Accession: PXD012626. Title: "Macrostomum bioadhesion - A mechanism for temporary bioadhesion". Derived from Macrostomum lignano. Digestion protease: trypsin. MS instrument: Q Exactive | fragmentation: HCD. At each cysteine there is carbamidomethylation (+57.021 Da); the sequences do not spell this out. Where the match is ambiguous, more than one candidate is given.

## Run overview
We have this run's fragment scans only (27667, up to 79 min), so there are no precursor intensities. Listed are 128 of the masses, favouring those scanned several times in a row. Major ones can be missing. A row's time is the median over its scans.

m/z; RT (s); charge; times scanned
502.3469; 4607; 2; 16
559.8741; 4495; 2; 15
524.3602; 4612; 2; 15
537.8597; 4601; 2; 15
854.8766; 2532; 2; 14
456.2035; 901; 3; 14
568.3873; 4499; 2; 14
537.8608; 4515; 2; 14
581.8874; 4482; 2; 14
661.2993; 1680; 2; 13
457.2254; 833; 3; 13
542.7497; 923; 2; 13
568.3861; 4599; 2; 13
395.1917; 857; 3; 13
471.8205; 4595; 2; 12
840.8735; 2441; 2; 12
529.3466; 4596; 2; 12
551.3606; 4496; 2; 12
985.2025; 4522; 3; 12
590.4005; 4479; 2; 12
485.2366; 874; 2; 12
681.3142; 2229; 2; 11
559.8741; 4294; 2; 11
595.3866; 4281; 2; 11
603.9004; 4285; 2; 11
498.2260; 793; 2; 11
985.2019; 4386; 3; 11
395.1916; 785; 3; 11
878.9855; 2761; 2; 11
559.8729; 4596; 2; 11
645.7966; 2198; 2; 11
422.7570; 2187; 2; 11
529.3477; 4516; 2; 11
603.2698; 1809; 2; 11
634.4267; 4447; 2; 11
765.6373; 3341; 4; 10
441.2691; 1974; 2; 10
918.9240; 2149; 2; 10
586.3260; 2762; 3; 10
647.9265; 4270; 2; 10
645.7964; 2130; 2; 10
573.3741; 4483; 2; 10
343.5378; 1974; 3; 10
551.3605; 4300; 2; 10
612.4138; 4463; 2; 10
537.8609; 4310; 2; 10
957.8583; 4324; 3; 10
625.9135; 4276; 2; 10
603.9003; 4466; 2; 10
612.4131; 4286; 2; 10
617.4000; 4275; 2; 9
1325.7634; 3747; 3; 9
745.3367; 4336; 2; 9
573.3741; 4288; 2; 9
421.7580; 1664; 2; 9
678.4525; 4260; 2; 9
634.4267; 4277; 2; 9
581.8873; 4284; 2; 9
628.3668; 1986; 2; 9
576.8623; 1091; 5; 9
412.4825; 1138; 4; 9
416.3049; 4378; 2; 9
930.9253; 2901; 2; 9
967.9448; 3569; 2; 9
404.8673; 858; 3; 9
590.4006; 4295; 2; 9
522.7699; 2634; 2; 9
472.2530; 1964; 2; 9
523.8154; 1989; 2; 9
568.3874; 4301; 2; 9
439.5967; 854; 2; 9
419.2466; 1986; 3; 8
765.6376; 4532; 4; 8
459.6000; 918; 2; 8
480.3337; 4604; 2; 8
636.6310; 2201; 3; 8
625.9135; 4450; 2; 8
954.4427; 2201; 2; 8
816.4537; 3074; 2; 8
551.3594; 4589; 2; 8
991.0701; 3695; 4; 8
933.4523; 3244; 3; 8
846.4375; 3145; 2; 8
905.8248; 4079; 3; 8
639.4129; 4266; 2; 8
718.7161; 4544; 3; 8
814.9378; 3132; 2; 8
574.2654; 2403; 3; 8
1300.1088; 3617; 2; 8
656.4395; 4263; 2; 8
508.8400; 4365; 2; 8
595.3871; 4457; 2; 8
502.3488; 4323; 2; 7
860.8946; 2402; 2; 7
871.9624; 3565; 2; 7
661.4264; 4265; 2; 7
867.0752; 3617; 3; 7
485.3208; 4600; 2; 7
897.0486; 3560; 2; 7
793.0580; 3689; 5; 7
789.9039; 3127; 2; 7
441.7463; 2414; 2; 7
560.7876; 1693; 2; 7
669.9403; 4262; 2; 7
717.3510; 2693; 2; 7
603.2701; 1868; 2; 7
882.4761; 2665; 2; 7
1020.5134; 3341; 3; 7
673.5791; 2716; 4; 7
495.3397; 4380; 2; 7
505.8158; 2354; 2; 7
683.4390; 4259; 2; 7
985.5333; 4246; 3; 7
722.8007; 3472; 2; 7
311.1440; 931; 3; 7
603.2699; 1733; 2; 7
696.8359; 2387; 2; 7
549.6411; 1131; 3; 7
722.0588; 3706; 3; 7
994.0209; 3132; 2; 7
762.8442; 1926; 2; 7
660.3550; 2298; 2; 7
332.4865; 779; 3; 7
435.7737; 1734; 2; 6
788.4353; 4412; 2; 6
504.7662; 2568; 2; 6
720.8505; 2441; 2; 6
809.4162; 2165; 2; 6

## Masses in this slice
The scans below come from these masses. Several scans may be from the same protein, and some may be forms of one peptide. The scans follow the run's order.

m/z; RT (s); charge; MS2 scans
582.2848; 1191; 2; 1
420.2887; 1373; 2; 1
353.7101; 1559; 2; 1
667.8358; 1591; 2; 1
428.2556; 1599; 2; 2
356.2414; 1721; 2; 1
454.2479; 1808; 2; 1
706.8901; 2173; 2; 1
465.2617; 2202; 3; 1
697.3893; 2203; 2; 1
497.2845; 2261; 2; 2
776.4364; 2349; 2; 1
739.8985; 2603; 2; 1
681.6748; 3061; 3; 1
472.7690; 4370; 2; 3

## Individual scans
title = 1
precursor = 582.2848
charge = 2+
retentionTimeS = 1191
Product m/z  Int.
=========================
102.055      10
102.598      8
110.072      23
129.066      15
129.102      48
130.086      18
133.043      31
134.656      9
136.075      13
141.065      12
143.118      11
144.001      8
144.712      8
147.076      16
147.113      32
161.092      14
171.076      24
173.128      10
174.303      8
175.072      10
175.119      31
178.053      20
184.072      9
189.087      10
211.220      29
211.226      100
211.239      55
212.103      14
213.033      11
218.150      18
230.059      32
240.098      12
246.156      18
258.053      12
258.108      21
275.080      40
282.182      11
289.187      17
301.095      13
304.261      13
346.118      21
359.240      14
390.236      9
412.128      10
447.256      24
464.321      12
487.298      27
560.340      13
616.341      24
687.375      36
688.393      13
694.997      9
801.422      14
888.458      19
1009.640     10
Fragment ions: y1 = 175.12 | y2 = 246.16 | y3 = 359.24 | y4 = 487.30 | y5 = 616.34 | y6 = 687.38 | y7 = 801.42 | y8 = 888.46 | b2 = 175.07 | b3-H2O = 258.11 | a2 = 147.08 | immonium E = 102.06
Possible peptides:
- SSTSNAEQLAR 99%

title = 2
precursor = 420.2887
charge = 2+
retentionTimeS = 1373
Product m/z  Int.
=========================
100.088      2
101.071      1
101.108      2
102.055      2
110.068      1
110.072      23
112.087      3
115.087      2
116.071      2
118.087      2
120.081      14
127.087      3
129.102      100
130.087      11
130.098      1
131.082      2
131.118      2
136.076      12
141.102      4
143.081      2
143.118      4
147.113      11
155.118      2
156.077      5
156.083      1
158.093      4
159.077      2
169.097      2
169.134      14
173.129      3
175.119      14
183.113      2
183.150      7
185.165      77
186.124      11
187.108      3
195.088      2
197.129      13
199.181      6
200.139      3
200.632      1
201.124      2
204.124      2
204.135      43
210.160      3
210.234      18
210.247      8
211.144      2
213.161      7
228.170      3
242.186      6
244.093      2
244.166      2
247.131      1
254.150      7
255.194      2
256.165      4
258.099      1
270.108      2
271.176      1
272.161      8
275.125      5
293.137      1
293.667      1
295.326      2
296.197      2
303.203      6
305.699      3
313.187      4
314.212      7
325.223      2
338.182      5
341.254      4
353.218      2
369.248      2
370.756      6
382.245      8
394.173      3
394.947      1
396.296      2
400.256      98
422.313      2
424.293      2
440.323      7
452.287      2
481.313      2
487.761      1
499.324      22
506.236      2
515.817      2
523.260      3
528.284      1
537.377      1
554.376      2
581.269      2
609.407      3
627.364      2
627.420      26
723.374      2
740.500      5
Fragment ions: y1 = 147.11 | y2 = 204.14 | y3 = 303.20 | y4 = 400.26 | y4²⁺ = 200.63 | y5 = 499.32 | y6 = 627.42 | y6²⁺ = 314.21 | y7 = 740.50 | y7²⁺ = 370.76 | b2 = 213.16 | b3 = 341.25 | b4 = 440.32 | b5 = 537.38 | y1-H2O = 129.10 | y1-NH3 = 130.09 | y2-H2O = 186.12 | y2-NH3 = 187.11 | y4-H2O = 382.25 | y6-NH3²⁺ = 305.70 | b4-H2O = 422.31 | a2 = 185.17 | internal VP-CO = 169.13 | internal VP = 197.13 | internal KV = 228.17 | internal IK = 242.19 | internal PVG = 254.15 | internal VPV = 296.20 | internal KVP = 325.22 | internal VPVG = 353.22 | internal KVPV = 424.29 | immonium K = 101.11
Possible peptides:
- VIKVPVGK 99%

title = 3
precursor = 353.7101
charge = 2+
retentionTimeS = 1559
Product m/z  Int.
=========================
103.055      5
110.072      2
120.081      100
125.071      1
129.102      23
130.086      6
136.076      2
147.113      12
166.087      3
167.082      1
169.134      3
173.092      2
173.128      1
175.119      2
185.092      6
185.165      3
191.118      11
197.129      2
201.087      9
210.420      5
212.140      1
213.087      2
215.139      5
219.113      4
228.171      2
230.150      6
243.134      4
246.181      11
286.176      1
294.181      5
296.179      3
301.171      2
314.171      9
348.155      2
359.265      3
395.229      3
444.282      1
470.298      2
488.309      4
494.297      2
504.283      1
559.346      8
Fragment ions: none
Possible peptides: unknown

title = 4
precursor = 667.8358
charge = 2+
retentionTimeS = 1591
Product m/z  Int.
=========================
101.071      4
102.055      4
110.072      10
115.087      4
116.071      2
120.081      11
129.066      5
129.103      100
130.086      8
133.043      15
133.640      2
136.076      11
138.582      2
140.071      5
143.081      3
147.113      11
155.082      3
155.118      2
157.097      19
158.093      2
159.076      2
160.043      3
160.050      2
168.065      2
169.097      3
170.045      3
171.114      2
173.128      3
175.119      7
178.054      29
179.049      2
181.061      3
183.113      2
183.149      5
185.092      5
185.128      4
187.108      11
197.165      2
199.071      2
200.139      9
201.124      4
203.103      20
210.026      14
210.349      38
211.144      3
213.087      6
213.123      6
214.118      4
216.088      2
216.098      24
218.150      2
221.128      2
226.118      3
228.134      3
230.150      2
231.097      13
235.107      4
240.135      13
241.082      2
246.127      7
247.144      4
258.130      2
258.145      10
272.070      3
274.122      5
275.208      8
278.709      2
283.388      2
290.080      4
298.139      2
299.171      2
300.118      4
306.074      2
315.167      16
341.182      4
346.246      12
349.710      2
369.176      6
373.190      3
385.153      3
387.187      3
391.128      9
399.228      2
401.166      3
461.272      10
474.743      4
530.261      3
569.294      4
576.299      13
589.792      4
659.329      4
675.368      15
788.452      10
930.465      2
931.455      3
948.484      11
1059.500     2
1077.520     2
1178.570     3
Fragment ions: y1 = 147.11 | y2 = 275.21 | y3 = 346.25 | y4 = 461.27 | y5 = 576.30 | y6 = 675.37 | y7 = 788.45 | y8 = 948.48 | y8²⁺ = 474.74 | y9 = 1077.52 | y10 = 1178.57 | y10²⁺ = 589.79 | b2 = 157.10 | b3 = 258.15 | b4 = 387.19 | y1-NH3 = 130.09 | y8-H2O = 930.47 | y8-NH3 = 931.46 | y9-H2O²⁺ = 530.26 | b3-H2O = 240.14 | b4-H2O = 369.18 | a2 = 129.10 | a3 = 230.15 | precursor-NH3²⁺ = 659.33 | internal VT-CO = 173.13 | internal VT-H2O = 183.11 | internal AK = 200.14 | internal VT = 201.12 | internal TE-CO = 203.10 | internal TE-H2O = 213.09 | internal TE = 231.10 | internal CL-CO = 246.13 | internal EC-H2O = 272.07 | internal CL = 274.12 | internal EC = 290.08 | internal DAK = 315.17 | internal CLV = 373.19 | internal TEC = 391.13 | internal VDDA = 401.17 | immonium E = 102.06 | immonium C(cam) = 133.04
Possible peptides:
- GVTECLVDDAKK 99%

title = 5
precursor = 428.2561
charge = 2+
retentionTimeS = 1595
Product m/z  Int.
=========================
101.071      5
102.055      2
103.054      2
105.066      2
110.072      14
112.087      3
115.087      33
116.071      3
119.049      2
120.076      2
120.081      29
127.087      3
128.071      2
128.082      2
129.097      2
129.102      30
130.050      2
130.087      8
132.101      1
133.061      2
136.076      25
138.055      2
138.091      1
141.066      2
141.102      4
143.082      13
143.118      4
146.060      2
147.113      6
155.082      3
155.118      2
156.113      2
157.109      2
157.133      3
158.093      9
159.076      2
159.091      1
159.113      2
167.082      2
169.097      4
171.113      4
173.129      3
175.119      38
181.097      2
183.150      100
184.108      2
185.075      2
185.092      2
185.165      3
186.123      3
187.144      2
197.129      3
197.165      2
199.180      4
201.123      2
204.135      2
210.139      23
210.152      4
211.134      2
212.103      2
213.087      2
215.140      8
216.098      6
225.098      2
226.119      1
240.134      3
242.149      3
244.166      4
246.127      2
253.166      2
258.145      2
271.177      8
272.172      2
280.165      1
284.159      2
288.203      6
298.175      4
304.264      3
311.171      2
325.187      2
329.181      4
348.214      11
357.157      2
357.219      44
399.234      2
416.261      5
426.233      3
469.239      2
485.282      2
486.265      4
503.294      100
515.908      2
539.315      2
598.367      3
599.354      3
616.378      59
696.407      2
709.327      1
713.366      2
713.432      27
Fragment ions: y1 = 175.12 | y2 = 288.20 | y3 = 416.26 | y4 = 503.29 | y5 = 616.38 | y6 = 713.43 | y6²⁺ = 357.22 | b2 = 143.08 | b3 = 240.13 | y1-H2O = 157.11 | y1-NH3 = 158.09 | y2-NH3 = 271.18 | y3-NH3 = 399.23 | y4-H2O = 485.28 | y4-NH3 = 486.27 | y5-H2O = 598.37 | y5-NH3 = 599.35 | y6-NH3 = 696.41 | y6-H2O²⁺ = 348.21 | a2 = 115.09 | internal AP-CO = 141.10 | internal AP = 169.10 | internal LS-CO = 173.13 | internal LS = 201.12 | internal SQ = 216.10 | internal QL = 242.15 | internal PLS-H2O = 280.17 | internal PLS = 298.18 | internal LSQ-H2O = 311.17 | internal LSQ = 329.18 | internal PLSQ = 426.23 | internal PLSQL = 539.32 | immonium Q = 101.07 | immonium R-NH3 = 112.09
Possible peptides:
- AAPLSQLR 95%

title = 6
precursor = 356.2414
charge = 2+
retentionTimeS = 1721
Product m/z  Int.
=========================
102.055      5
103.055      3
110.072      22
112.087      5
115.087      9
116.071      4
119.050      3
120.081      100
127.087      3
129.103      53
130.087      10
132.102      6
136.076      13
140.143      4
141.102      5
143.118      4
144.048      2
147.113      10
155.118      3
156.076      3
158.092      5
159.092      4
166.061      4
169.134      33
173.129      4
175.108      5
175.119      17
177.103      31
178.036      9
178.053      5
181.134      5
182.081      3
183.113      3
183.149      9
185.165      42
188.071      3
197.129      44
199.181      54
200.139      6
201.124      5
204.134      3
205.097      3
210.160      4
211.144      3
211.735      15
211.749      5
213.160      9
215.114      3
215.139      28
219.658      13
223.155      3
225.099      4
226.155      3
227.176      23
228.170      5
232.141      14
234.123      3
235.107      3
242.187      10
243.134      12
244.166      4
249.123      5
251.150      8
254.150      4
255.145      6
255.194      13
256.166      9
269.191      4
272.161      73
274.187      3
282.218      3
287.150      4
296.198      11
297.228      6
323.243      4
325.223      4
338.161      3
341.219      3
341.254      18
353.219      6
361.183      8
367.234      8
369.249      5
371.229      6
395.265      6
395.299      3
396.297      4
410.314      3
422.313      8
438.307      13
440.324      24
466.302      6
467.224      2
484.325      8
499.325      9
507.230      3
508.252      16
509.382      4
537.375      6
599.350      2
Relative to scan 2, the neutral mass is about 128.09 Da lighter. The peaks in common include scan 2's b2, b3, b4 and b5. Shifted by that mass: scan 2's y3 to 175.11 (y2 here), y4 to 272.16 (y3 here), y5 to 371.23 (y4 here), y6 to 499.33 (y5 here).
Fragment ions: y2 = 175.11 | y3 = 272.16 | y4 = 371.23 | y5 = 499.33 | b2 = 213.16 | b3 = 341.25 | b4 = 440.32 | b5 = 537.38 | b5²⁺ = 269.19 | y3-H2O = 254.15 | y4-H2O = 353.22 | b3-H2O = 323.24 | b4-H2O = 422.31 | a2 = 185.17 | a5 = 509.38
Possible peptides:
- VIKVPVG 85%

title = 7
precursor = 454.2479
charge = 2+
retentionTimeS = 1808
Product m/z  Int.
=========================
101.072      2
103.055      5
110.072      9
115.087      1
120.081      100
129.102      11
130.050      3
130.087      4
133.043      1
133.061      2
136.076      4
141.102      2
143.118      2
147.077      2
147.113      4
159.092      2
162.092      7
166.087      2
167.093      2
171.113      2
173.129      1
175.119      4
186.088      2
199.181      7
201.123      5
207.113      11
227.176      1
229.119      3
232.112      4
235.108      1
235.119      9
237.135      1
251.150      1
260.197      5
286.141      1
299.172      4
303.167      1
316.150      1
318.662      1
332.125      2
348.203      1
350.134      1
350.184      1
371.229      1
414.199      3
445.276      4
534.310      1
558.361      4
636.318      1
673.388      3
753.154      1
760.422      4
Fragment ions: y1 = 147.11 | y2 = 260.20 | y4 = 445.28 | y5 = 558.36 | y6 = 673.39 | y7 = 760.42 | b2 = 235.11 | b3 = 350.13 | y1-H2O = 129.10 | y1-NH3 = 130.09 | y3-NH3 = 371.23 | b3-H2O = 332.13 | a2 = 207.11 | internal LG-CO = 143.12 | internal LG = 171.11 | internal GQ = 186.09 | internal DL-CO = 201.12 | internal DL = 229.12 | internal DLG = 286.14 | internal LGQ = 299.17 | internal SDL = 316.15 | internal DLGQ = 414.20 | immonium Q = 101.07 | immonium F = 120.08
Possible peptides:
- FSDLGQLK 99%

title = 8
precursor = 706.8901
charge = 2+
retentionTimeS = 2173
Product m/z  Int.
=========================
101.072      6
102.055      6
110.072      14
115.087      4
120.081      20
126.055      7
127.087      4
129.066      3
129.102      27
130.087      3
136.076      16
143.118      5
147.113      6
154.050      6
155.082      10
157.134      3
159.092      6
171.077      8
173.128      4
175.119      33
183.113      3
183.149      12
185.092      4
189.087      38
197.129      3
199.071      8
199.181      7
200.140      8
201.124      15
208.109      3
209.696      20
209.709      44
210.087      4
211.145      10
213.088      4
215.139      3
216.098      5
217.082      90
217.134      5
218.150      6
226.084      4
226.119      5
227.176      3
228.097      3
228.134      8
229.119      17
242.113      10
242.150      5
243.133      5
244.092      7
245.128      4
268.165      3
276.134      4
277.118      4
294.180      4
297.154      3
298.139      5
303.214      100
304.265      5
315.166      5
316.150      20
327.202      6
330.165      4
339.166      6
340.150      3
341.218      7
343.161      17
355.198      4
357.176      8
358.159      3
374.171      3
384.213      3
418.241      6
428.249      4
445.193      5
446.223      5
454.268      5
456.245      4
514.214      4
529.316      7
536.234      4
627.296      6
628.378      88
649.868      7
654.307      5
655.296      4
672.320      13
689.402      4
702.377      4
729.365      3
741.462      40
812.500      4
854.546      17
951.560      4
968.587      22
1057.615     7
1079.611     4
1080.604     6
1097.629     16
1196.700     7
Fragment ions: y1 = 175.12 | y2 = 303.21 | y3 = 418.24 | y5 = 628.38 | y6 = 741.46 | y7 = 854.55 | y8 = 968.59 | y9 = 1097.63 | y10 = 1196.70 | b2 = 217.08 | b3 = 316.15 | b4 = 445.19 | b6 = 672.32 | y8-NH3 = 951.56 | y9-H2O = 1079.61 | y9-NH3 = 1080.60 | b2-H2O = 199.07 | b3-H2O = 298.14 | b6-H2O = 654.31 | b6-NH3 = 655.30 | a2 = 189.09 | internal LP-CO = 183.15 | internal LL-CO = 199.18 | internal NL-CO = 200.14 | internal EV-CO = 201.12 | internal LP = 211.15 | internal EN-CO = 216.10 | internal EN-H2O = 226.08 | internal LL = 227.18 | internal NL = 228.13 | internal EV = 229.12 | internal EN = 244.09 | internal ENL-H2O = 339.17 | internal EVE-H2O = 340.15 | internal NLL = 341.22 | internal VEN = 343.16 | internal ENL = 357.18 | internal EVE = 358.16 | internal PLDK = 454.27 | internal VENL = 456.25 | immonium E = 102.06
Possible peptides:
- SEVENLLPLDKR 99%

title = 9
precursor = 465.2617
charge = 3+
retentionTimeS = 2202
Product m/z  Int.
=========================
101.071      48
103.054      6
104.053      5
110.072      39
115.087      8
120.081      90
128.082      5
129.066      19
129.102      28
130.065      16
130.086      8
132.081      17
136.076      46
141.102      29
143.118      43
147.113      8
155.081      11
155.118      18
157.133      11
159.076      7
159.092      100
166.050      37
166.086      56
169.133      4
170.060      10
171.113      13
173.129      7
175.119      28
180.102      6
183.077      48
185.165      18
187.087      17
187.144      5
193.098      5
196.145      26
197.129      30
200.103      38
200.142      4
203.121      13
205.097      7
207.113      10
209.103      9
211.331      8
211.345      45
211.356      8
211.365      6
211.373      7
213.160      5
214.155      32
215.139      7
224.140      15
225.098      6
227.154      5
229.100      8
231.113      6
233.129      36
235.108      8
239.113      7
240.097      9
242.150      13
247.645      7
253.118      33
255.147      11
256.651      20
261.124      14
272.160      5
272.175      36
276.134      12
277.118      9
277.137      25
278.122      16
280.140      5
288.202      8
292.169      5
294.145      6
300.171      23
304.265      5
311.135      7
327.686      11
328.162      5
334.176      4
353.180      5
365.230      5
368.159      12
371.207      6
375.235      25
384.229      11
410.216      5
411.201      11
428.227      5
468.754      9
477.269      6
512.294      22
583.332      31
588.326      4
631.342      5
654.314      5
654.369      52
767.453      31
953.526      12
Fragment ions: y1 = 175.12 | y2 = 288.20 | y3 = 375.24 | y4 = 512.29 | y4²⁺ = 256.65 | y5 = 583.33 | y5²⁺ = 292.17 | y6 = 654.37 | y6²⁺ = 327.69 | y7 = 767.45 | y7²⁺ = 384.23 | y8 = 953.53 | y8²⁺ = 477.27 | b2 = 200.10 | b3 = 328.16 | y4-H2O²⁺ = 247.65 | y8-NH3²⁺ = 468.75 | b2-NH3 = 183.08 | b3-NH3 = 311.14 | internal AAH = 280.14 | internal WLA = 371.21 | internal QLW = 428.23 | immonium Q = 101.07 | immonium H = 110.07 | immonium W = 159.09
Possible peptides:
- AQQLWLAAHSLR 99%

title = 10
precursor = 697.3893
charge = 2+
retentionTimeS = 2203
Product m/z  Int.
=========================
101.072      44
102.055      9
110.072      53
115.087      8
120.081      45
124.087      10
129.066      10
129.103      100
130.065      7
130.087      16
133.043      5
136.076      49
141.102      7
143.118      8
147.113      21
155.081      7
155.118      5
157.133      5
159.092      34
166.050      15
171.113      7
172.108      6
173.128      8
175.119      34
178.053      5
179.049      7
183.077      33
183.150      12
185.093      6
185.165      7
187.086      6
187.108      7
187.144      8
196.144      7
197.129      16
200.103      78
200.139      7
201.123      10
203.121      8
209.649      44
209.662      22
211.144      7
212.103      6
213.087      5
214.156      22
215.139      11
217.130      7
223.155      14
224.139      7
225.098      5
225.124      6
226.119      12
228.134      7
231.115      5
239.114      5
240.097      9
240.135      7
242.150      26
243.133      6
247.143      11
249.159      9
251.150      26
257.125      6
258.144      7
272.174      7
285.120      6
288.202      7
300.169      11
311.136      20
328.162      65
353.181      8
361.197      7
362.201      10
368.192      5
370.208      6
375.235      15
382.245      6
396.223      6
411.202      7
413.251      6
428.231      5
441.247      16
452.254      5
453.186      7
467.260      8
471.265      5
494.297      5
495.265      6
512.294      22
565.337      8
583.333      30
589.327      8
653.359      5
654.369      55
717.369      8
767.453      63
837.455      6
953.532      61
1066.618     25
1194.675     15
Same neutral mass as scan 9, at another charge and at about the same time. The peaks in common include that scan's y1, y2, y3, y4, y5, y6, y7 and y8.
Fragment ions: y1 = 175.12 | y2 = 288.20 | y3 = 375.24 | y4 = 512.29 | y5 = 583.33 | y6 = 654.37 | y7 = 767.45 | y8 = 953.53 | y9 = 1066.62 | y10 = 1194.68 | b2 = 200.10 | b3 = 328.16 | b4 = 441.25 | y4-NH3 = 495.27 | y10-NH3²⁺ = 589.33 | y11-NH3²⁺ = 653.36 | b2-NH3 = 183.08 | b3-NH3 = 311.14 | a2 = 172.11 | a3 = 300.17 | a4 = 413.25 | internal SL-CO = 173.13 | internal SL = 201.12 | internal QL-CO = 214.16 | internal HS = 225.10 | internal QL = 242.15 | internal QQ = 257.13 | internal QQL = 370.21 | internal QLW = 428.23 | immonium Q = 101.07 | immonium H = 110.07 | immonium W = 159.09
Possible peptides:
- AQQLWLAAHSLR 99%

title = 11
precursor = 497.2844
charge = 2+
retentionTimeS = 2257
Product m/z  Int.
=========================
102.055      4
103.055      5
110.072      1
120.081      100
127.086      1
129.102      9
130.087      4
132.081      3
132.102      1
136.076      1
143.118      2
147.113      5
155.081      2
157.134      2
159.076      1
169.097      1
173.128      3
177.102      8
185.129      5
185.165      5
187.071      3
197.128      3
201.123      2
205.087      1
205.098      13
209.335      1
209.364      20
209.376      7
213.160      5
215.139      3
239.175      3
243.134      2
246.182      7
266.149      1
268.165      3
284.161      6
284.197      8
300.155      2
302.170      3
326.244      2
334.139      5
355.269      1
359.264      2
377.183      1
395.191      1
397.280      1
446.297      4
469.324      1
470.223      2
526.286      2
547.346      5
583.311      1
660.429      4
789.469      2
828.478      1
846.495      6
Fragment ions: y1 = 147.11 | y2 = 246.18 | y3 = 359.26 | y4 = 446.30 | y5 = 547.35 | y6 = 660.43 | y7 = 789.47 | y8 = 846.50 | b2 = 205.10 | b3 = 334.14 | y1-H2O = 129.10 | y1-NH3 = 130.09 | y4-NH3²⁺ = 215.14 | y8-H2O = 828.48 | a2 = 177.10 | internal GE-CO = 159.08 | internal SI-CO = 173.13 | internal IV-CO = 185.17 | internal GE = 187.07 | internal SI = 201.12 | internal IV = 213.16 | internal EL = 243.13 | internal LTS-H2O = 284.16 | internal GEL = 300.16 | internal LTS = 302.17 | immonium E = 102.06 | immonium F = 120.08
Possible peptides:
- FGELTSIVK 99%

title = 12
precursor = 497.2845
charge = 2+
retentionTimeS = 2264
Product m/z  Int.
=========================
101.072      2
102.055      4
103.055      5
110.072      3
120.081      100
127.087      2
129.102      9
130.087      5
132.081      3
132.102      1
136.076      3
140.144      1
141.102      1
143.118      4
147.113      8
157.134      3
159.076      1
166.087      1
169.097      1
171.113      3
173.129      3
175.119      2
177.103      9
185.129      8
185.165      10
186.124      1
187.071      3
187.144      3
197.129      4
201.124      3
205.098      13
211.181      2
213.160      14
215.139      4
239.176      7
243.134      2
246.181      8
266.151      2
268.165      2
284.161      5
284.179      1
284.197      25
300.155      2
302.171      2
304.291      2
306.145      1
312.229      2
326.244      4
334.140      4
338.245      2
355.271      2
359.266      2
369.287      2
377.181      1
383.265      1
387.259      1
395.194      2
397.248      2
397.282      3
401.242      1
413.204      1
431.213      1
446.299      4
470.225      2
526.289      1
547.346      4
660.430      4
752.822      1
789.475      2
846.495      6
The same precursor as scan 11 and at about the same time. Recurring here: scan 11's y1, y2, y3, y4, y5, y6, y7 and y8.
Fragment ions: y1 = 147.11 | y2 = 246.18 | y3 = 359.27 | y4 = 446.30 | y5 = 547.35 | y6 = 660.43 | y7 = 789.48 | y8 = 846.50 | b2 = 205.10 | b3 = 334.14 | y1-H2O = 129.10 | y1-NH3 = 130.09 | y4-NH3²⁺ = 215.14 | a2 = 177.10 | a3 = 306.15 | internal GE-CO = 159.08 | internal SI-CO = 173.13 | internal IV-CO = 185.17 | internal GE = 187.07 | internal SI = 201.12 | internal IV = 213.16 | internal EL = 243.13 | internal LTS-H2O = 284.16 | internal GEL = 300.16 | internal LTS = 302.17 | internal TSIV = 401.24 | internal ELTS = 431.21 | immonium E = 102.06 | immonium F = 120.08
Possible peptides:
- FGELTSIVK 99%

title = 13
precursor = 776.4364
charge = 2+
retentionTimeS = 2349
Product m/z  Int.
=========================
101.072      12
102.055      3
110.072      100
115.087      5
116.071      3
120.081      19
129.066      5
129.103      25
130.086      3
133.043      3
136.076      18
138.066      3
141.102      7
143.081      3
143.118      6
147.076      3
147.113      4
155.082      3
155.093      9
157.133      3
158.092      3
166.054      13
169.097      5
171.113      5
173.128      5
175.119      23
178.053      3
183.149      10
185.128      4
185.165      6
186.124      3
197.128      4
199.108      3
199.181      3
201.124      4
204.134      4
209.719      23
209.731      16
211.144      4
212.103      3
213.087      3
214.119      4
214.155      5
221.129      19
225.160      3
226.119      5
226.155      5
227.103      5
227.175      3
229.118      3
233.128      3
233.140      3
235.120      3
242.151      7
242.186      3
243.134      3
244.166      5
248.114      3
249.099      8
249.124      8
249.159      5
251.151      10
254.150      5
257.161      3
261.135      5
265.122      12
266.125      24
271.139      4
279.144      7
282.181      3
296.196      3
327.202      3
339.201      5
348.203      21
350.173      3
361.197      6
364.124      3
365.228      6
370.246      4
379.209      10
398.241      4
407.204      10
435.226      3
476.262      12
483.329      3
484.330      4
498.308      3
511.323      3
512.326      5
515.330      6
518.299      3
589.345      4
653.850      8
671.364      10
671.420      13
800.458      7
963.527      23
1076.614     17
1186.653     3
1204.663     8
Fragment ions: y1 = 175.12 | y5 = 515.33 | y7 = 671.42 | y8 = 800.46 | y9 = 963.53 | y10 = 1076.61 | y11 = 1204.66 | y12²⁺ = 671.36 | b2 = 211.14 | b3 = 348.20 | b4 = 476.26 | b5 = 589.35 | y1-NH3 = 158.09 | y2-NH3 = 257.16 | y3-NH3 = 370.25 | y5-NH3 = 498.31 | y11-H2O = 1186.65 | a2 = 183.15 | internal GVG = 214.12 | internal GAL = 242.15 | internal LHQ = 379.21 | immonium Q = 101.07 | immonium E = 102.06 | immonium H = 110.07 | immonium Y = 136.08
Possible peptides:
- PLHQIYEGVGALVR 99%

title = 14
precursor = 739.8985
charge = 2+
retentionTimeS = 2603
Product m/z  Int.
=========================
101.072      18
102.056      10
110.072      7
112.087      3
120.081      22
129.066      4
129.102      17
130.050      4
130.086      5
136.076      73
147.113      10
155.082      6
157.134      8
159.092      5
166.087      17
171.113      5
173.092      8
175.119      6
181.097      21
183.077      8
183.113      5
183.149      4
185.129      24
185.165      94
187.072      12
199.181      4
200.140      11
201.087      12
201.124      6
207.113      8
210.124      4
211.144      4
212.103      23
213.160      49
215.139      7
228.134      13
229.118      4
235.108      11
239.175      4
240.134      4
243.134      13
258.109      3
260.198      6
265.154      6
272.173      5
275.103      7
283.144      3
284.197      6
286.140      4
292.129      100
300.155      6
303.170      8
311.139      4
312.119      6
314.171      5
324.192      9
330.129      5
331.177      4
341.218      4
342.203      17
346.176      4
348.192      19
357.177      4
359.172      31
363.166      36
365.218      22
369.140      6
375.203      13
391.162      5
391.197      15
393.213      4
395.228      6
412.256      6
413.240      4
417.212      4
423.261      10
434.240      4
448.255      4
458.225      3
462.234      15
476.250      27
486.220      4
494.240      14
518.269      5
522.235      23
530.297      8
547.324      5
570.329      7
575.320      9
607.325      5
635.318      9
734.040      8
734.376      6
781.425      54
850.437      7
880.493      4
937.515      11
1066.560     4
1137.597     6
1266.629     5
Fragment ions: y1 = 147.11 | y2 = 260.20 | y3 = 423.26 | y4 = 570.33 | y6 = 781.43 | y7 = 880.49 | y8 = 937.52 | y9 = 1066.56 | y10 = 1137.60 | y11 = 1266.63 | b2 = 213.16 | b3 = 342.20 | b4 = 413.24 | y1-H2O = 129.10 | y1-NH3 = 130.09 | b3-H2O = 324.19 | b4-H2O = 395.23 | a2 = 185.17 | internal AEG = 258.11 | internal EGV = 286.14 | internal EAE-H2O = 312.12 | internal IEA = 314.17 | internal EAE = 330.13 | internal AEGV = 357.18 | internal PNF = 359.17 | internal PNFY = 522.24 | internal PNFYI = 635.32 | immonium E = 102.06 | immonium F = 120.08 | immonium Y = 136.08
Possible peptides:
- VIEAEGVPNFYIK 99%

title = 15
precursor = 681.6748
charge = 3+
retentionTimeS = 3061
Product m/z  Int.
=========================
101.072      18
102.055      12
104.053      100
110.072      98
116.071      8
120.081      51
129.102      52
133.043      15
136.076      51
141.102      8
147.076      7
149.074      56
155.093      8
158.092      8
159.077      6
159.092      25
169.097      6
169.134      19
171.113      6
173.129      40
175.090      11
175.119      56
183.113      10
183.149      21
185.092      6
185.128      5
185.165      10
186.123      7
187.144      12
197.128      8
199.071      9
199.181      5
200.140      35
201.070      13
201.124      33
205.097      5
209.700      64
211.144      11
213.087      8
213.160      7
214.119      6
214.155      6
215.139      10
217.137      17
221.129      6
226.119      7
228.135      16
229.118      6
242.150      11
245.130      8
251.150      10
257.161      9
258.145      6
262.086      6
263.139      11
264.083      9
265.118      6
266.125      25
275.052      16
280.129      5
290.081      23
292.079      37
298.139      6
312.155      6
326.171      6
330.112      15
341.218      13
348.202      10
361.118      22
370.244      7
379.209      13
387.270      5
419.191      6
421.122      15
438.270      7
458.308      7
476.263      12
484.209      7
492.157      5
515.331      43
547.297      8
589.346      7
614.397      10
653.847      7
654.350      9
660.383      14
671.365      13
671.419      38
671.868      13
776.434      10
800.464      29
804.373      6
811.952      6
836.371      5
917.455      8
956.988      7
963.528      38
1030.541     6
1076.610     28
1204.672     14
Compared with scan 13, the neutral mass is about 491.14 Da heavier. Recurring here: scan 13's y1, y5, y7, y8, y9, y10, y11 and y12²⁺.
Fragment ions: y1 = 175.12 | y3 = 387.27 | y4 = 458.31 | y5 = 515.33 | y6 = 614.40 | y7 = 671.42 | y8 = 800.46 | y9 = 963.53 | y10 = 1076.61 | y11 = 1204.67 | y12²⁺ = 671.37 | y14²⁺ = 776.43 | y15²⁺ = 811.95 | b2 = 292.08 | b3 = 421.12 | b4 = 492.16 | b8²⁺ = 484.21 | y1-NH3 = 158.09 | y2-NH3 = 257.16 | y3-NH3 = 370.24 | a2 = 264.08 | internal GVG = 214.12 | internal VGA = 228.14 | internal GAL = 242.15 | internal EAP-H2O = 280.13 | internal EAP = 298.14 | internal VGAL = 341.22 | internal PLH = 348.20 | internal CEA = 361.12 | internal LHQ = 379.21 | internal PLHQ = 476.26 | internal PLHQI = 589.35 | immonium Q = 101.07 | immonium E = 102.06 | immonium M = 104.05 | immonium H = 110.07 | immonium C(cam) = 133.04 | immonium Y = 136.08 | y12²⁺ 13C = 671.87
Possible peptides:
- MCEAPLHQIYEGVGALVR 99%

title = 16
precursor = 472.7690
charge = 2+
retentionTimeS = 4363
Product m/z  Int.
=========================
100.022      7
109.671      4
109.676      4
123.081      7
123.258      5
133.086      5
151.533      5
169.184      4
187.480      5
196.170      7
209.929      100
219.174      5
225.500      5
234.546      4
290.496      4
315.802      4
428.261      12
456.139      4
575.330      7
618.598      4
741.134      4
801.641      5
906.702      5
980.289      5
Fragment ions: none
Possible peptides: unidentified

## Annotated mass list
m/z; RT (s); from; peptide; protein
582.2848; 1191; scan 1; SSTSNAEQLAR; MICOS complex subunit MIC60 (A0A267FQU1)
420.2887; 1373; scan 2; VIKVPVGK; RRM domain-containing protein (A0A267H4K0)
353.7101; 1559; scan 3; unassigned; -
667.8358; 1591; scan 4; GVTECLVDDAKK; receptor protein serine/threonine kinase (A0A1I8H1Z9)
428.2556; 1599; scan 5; AAPLSQLR; receptor protein serine/threonine kinase (A0A1I8H1Z9)
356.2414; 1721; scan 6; VIKVPVG; RRM domain-containing protein (A0A267H4K0)
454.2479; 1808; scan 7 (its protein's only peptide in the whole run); FSDLGQLK; ABC transporter domain-containing protein (A0A1I8GE42) (rests on one peptide)
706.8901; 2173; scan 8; SEVENLLPLDKR; MICOS complex subunit MIC60 (A0A267FQU1)
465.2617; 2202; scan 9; AQQLWLAAHSLR; MICOS complex subunit MIC60 (A0A267FQU1)
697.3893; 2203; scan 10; AQQLWLAAHSLR; MICOS complex subunit MIC60 (A0A267FQU1)
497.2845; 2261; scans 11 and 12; FGELTSIVK; Eukaryotic translation initiation factor 3 subunit C (A0A1I8GSS6)
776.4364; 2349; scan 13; PLHQIYEGVGALVR; receptor protein serine/threonine kinase (A0A1I8H1Z9)
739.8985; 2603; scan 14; VIEAEGVPNFYIK; Eukaryotic translation initiation factor 3 subunit C (A0A1I8GSS6)
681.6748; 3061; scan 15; MCEAPLHQIYEGVGALVR; receptor protein serine/threonine kinase (A0A1I8H1Z9)
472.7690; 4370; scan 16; unassigned; -

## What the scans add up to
- Scans 1, 8, 9 and 10: 3 peptides of MICOS complex subunit MIC60 (BOX15_Mlig021598g1, A0A267FQU1). These scans cover residues 168-178, 317-328 and 493-504 of its 690 residues.
- Scans 2 and 6: 2 peptides of RRM domain-containing protein (BOX15_Mlig020973g1, A0A267H4K0). These scans cover residues 243-250 of its 840 residues.
- Scans 4, 5, 13 and 15: 4 peptides of receptor protein serine/threonine kinase (A0A1I8H1Z9). These scans cover residues 115-122, 222-233 and 241-258 of its 1067 residues.
- Scans 11, 12 and 14: 2 peptides of Eukaryotic translation initiation factor 3 subunit C (A0A1I8GSS6). These scans cover residues 71-79 and 110-122 of its 923 residues.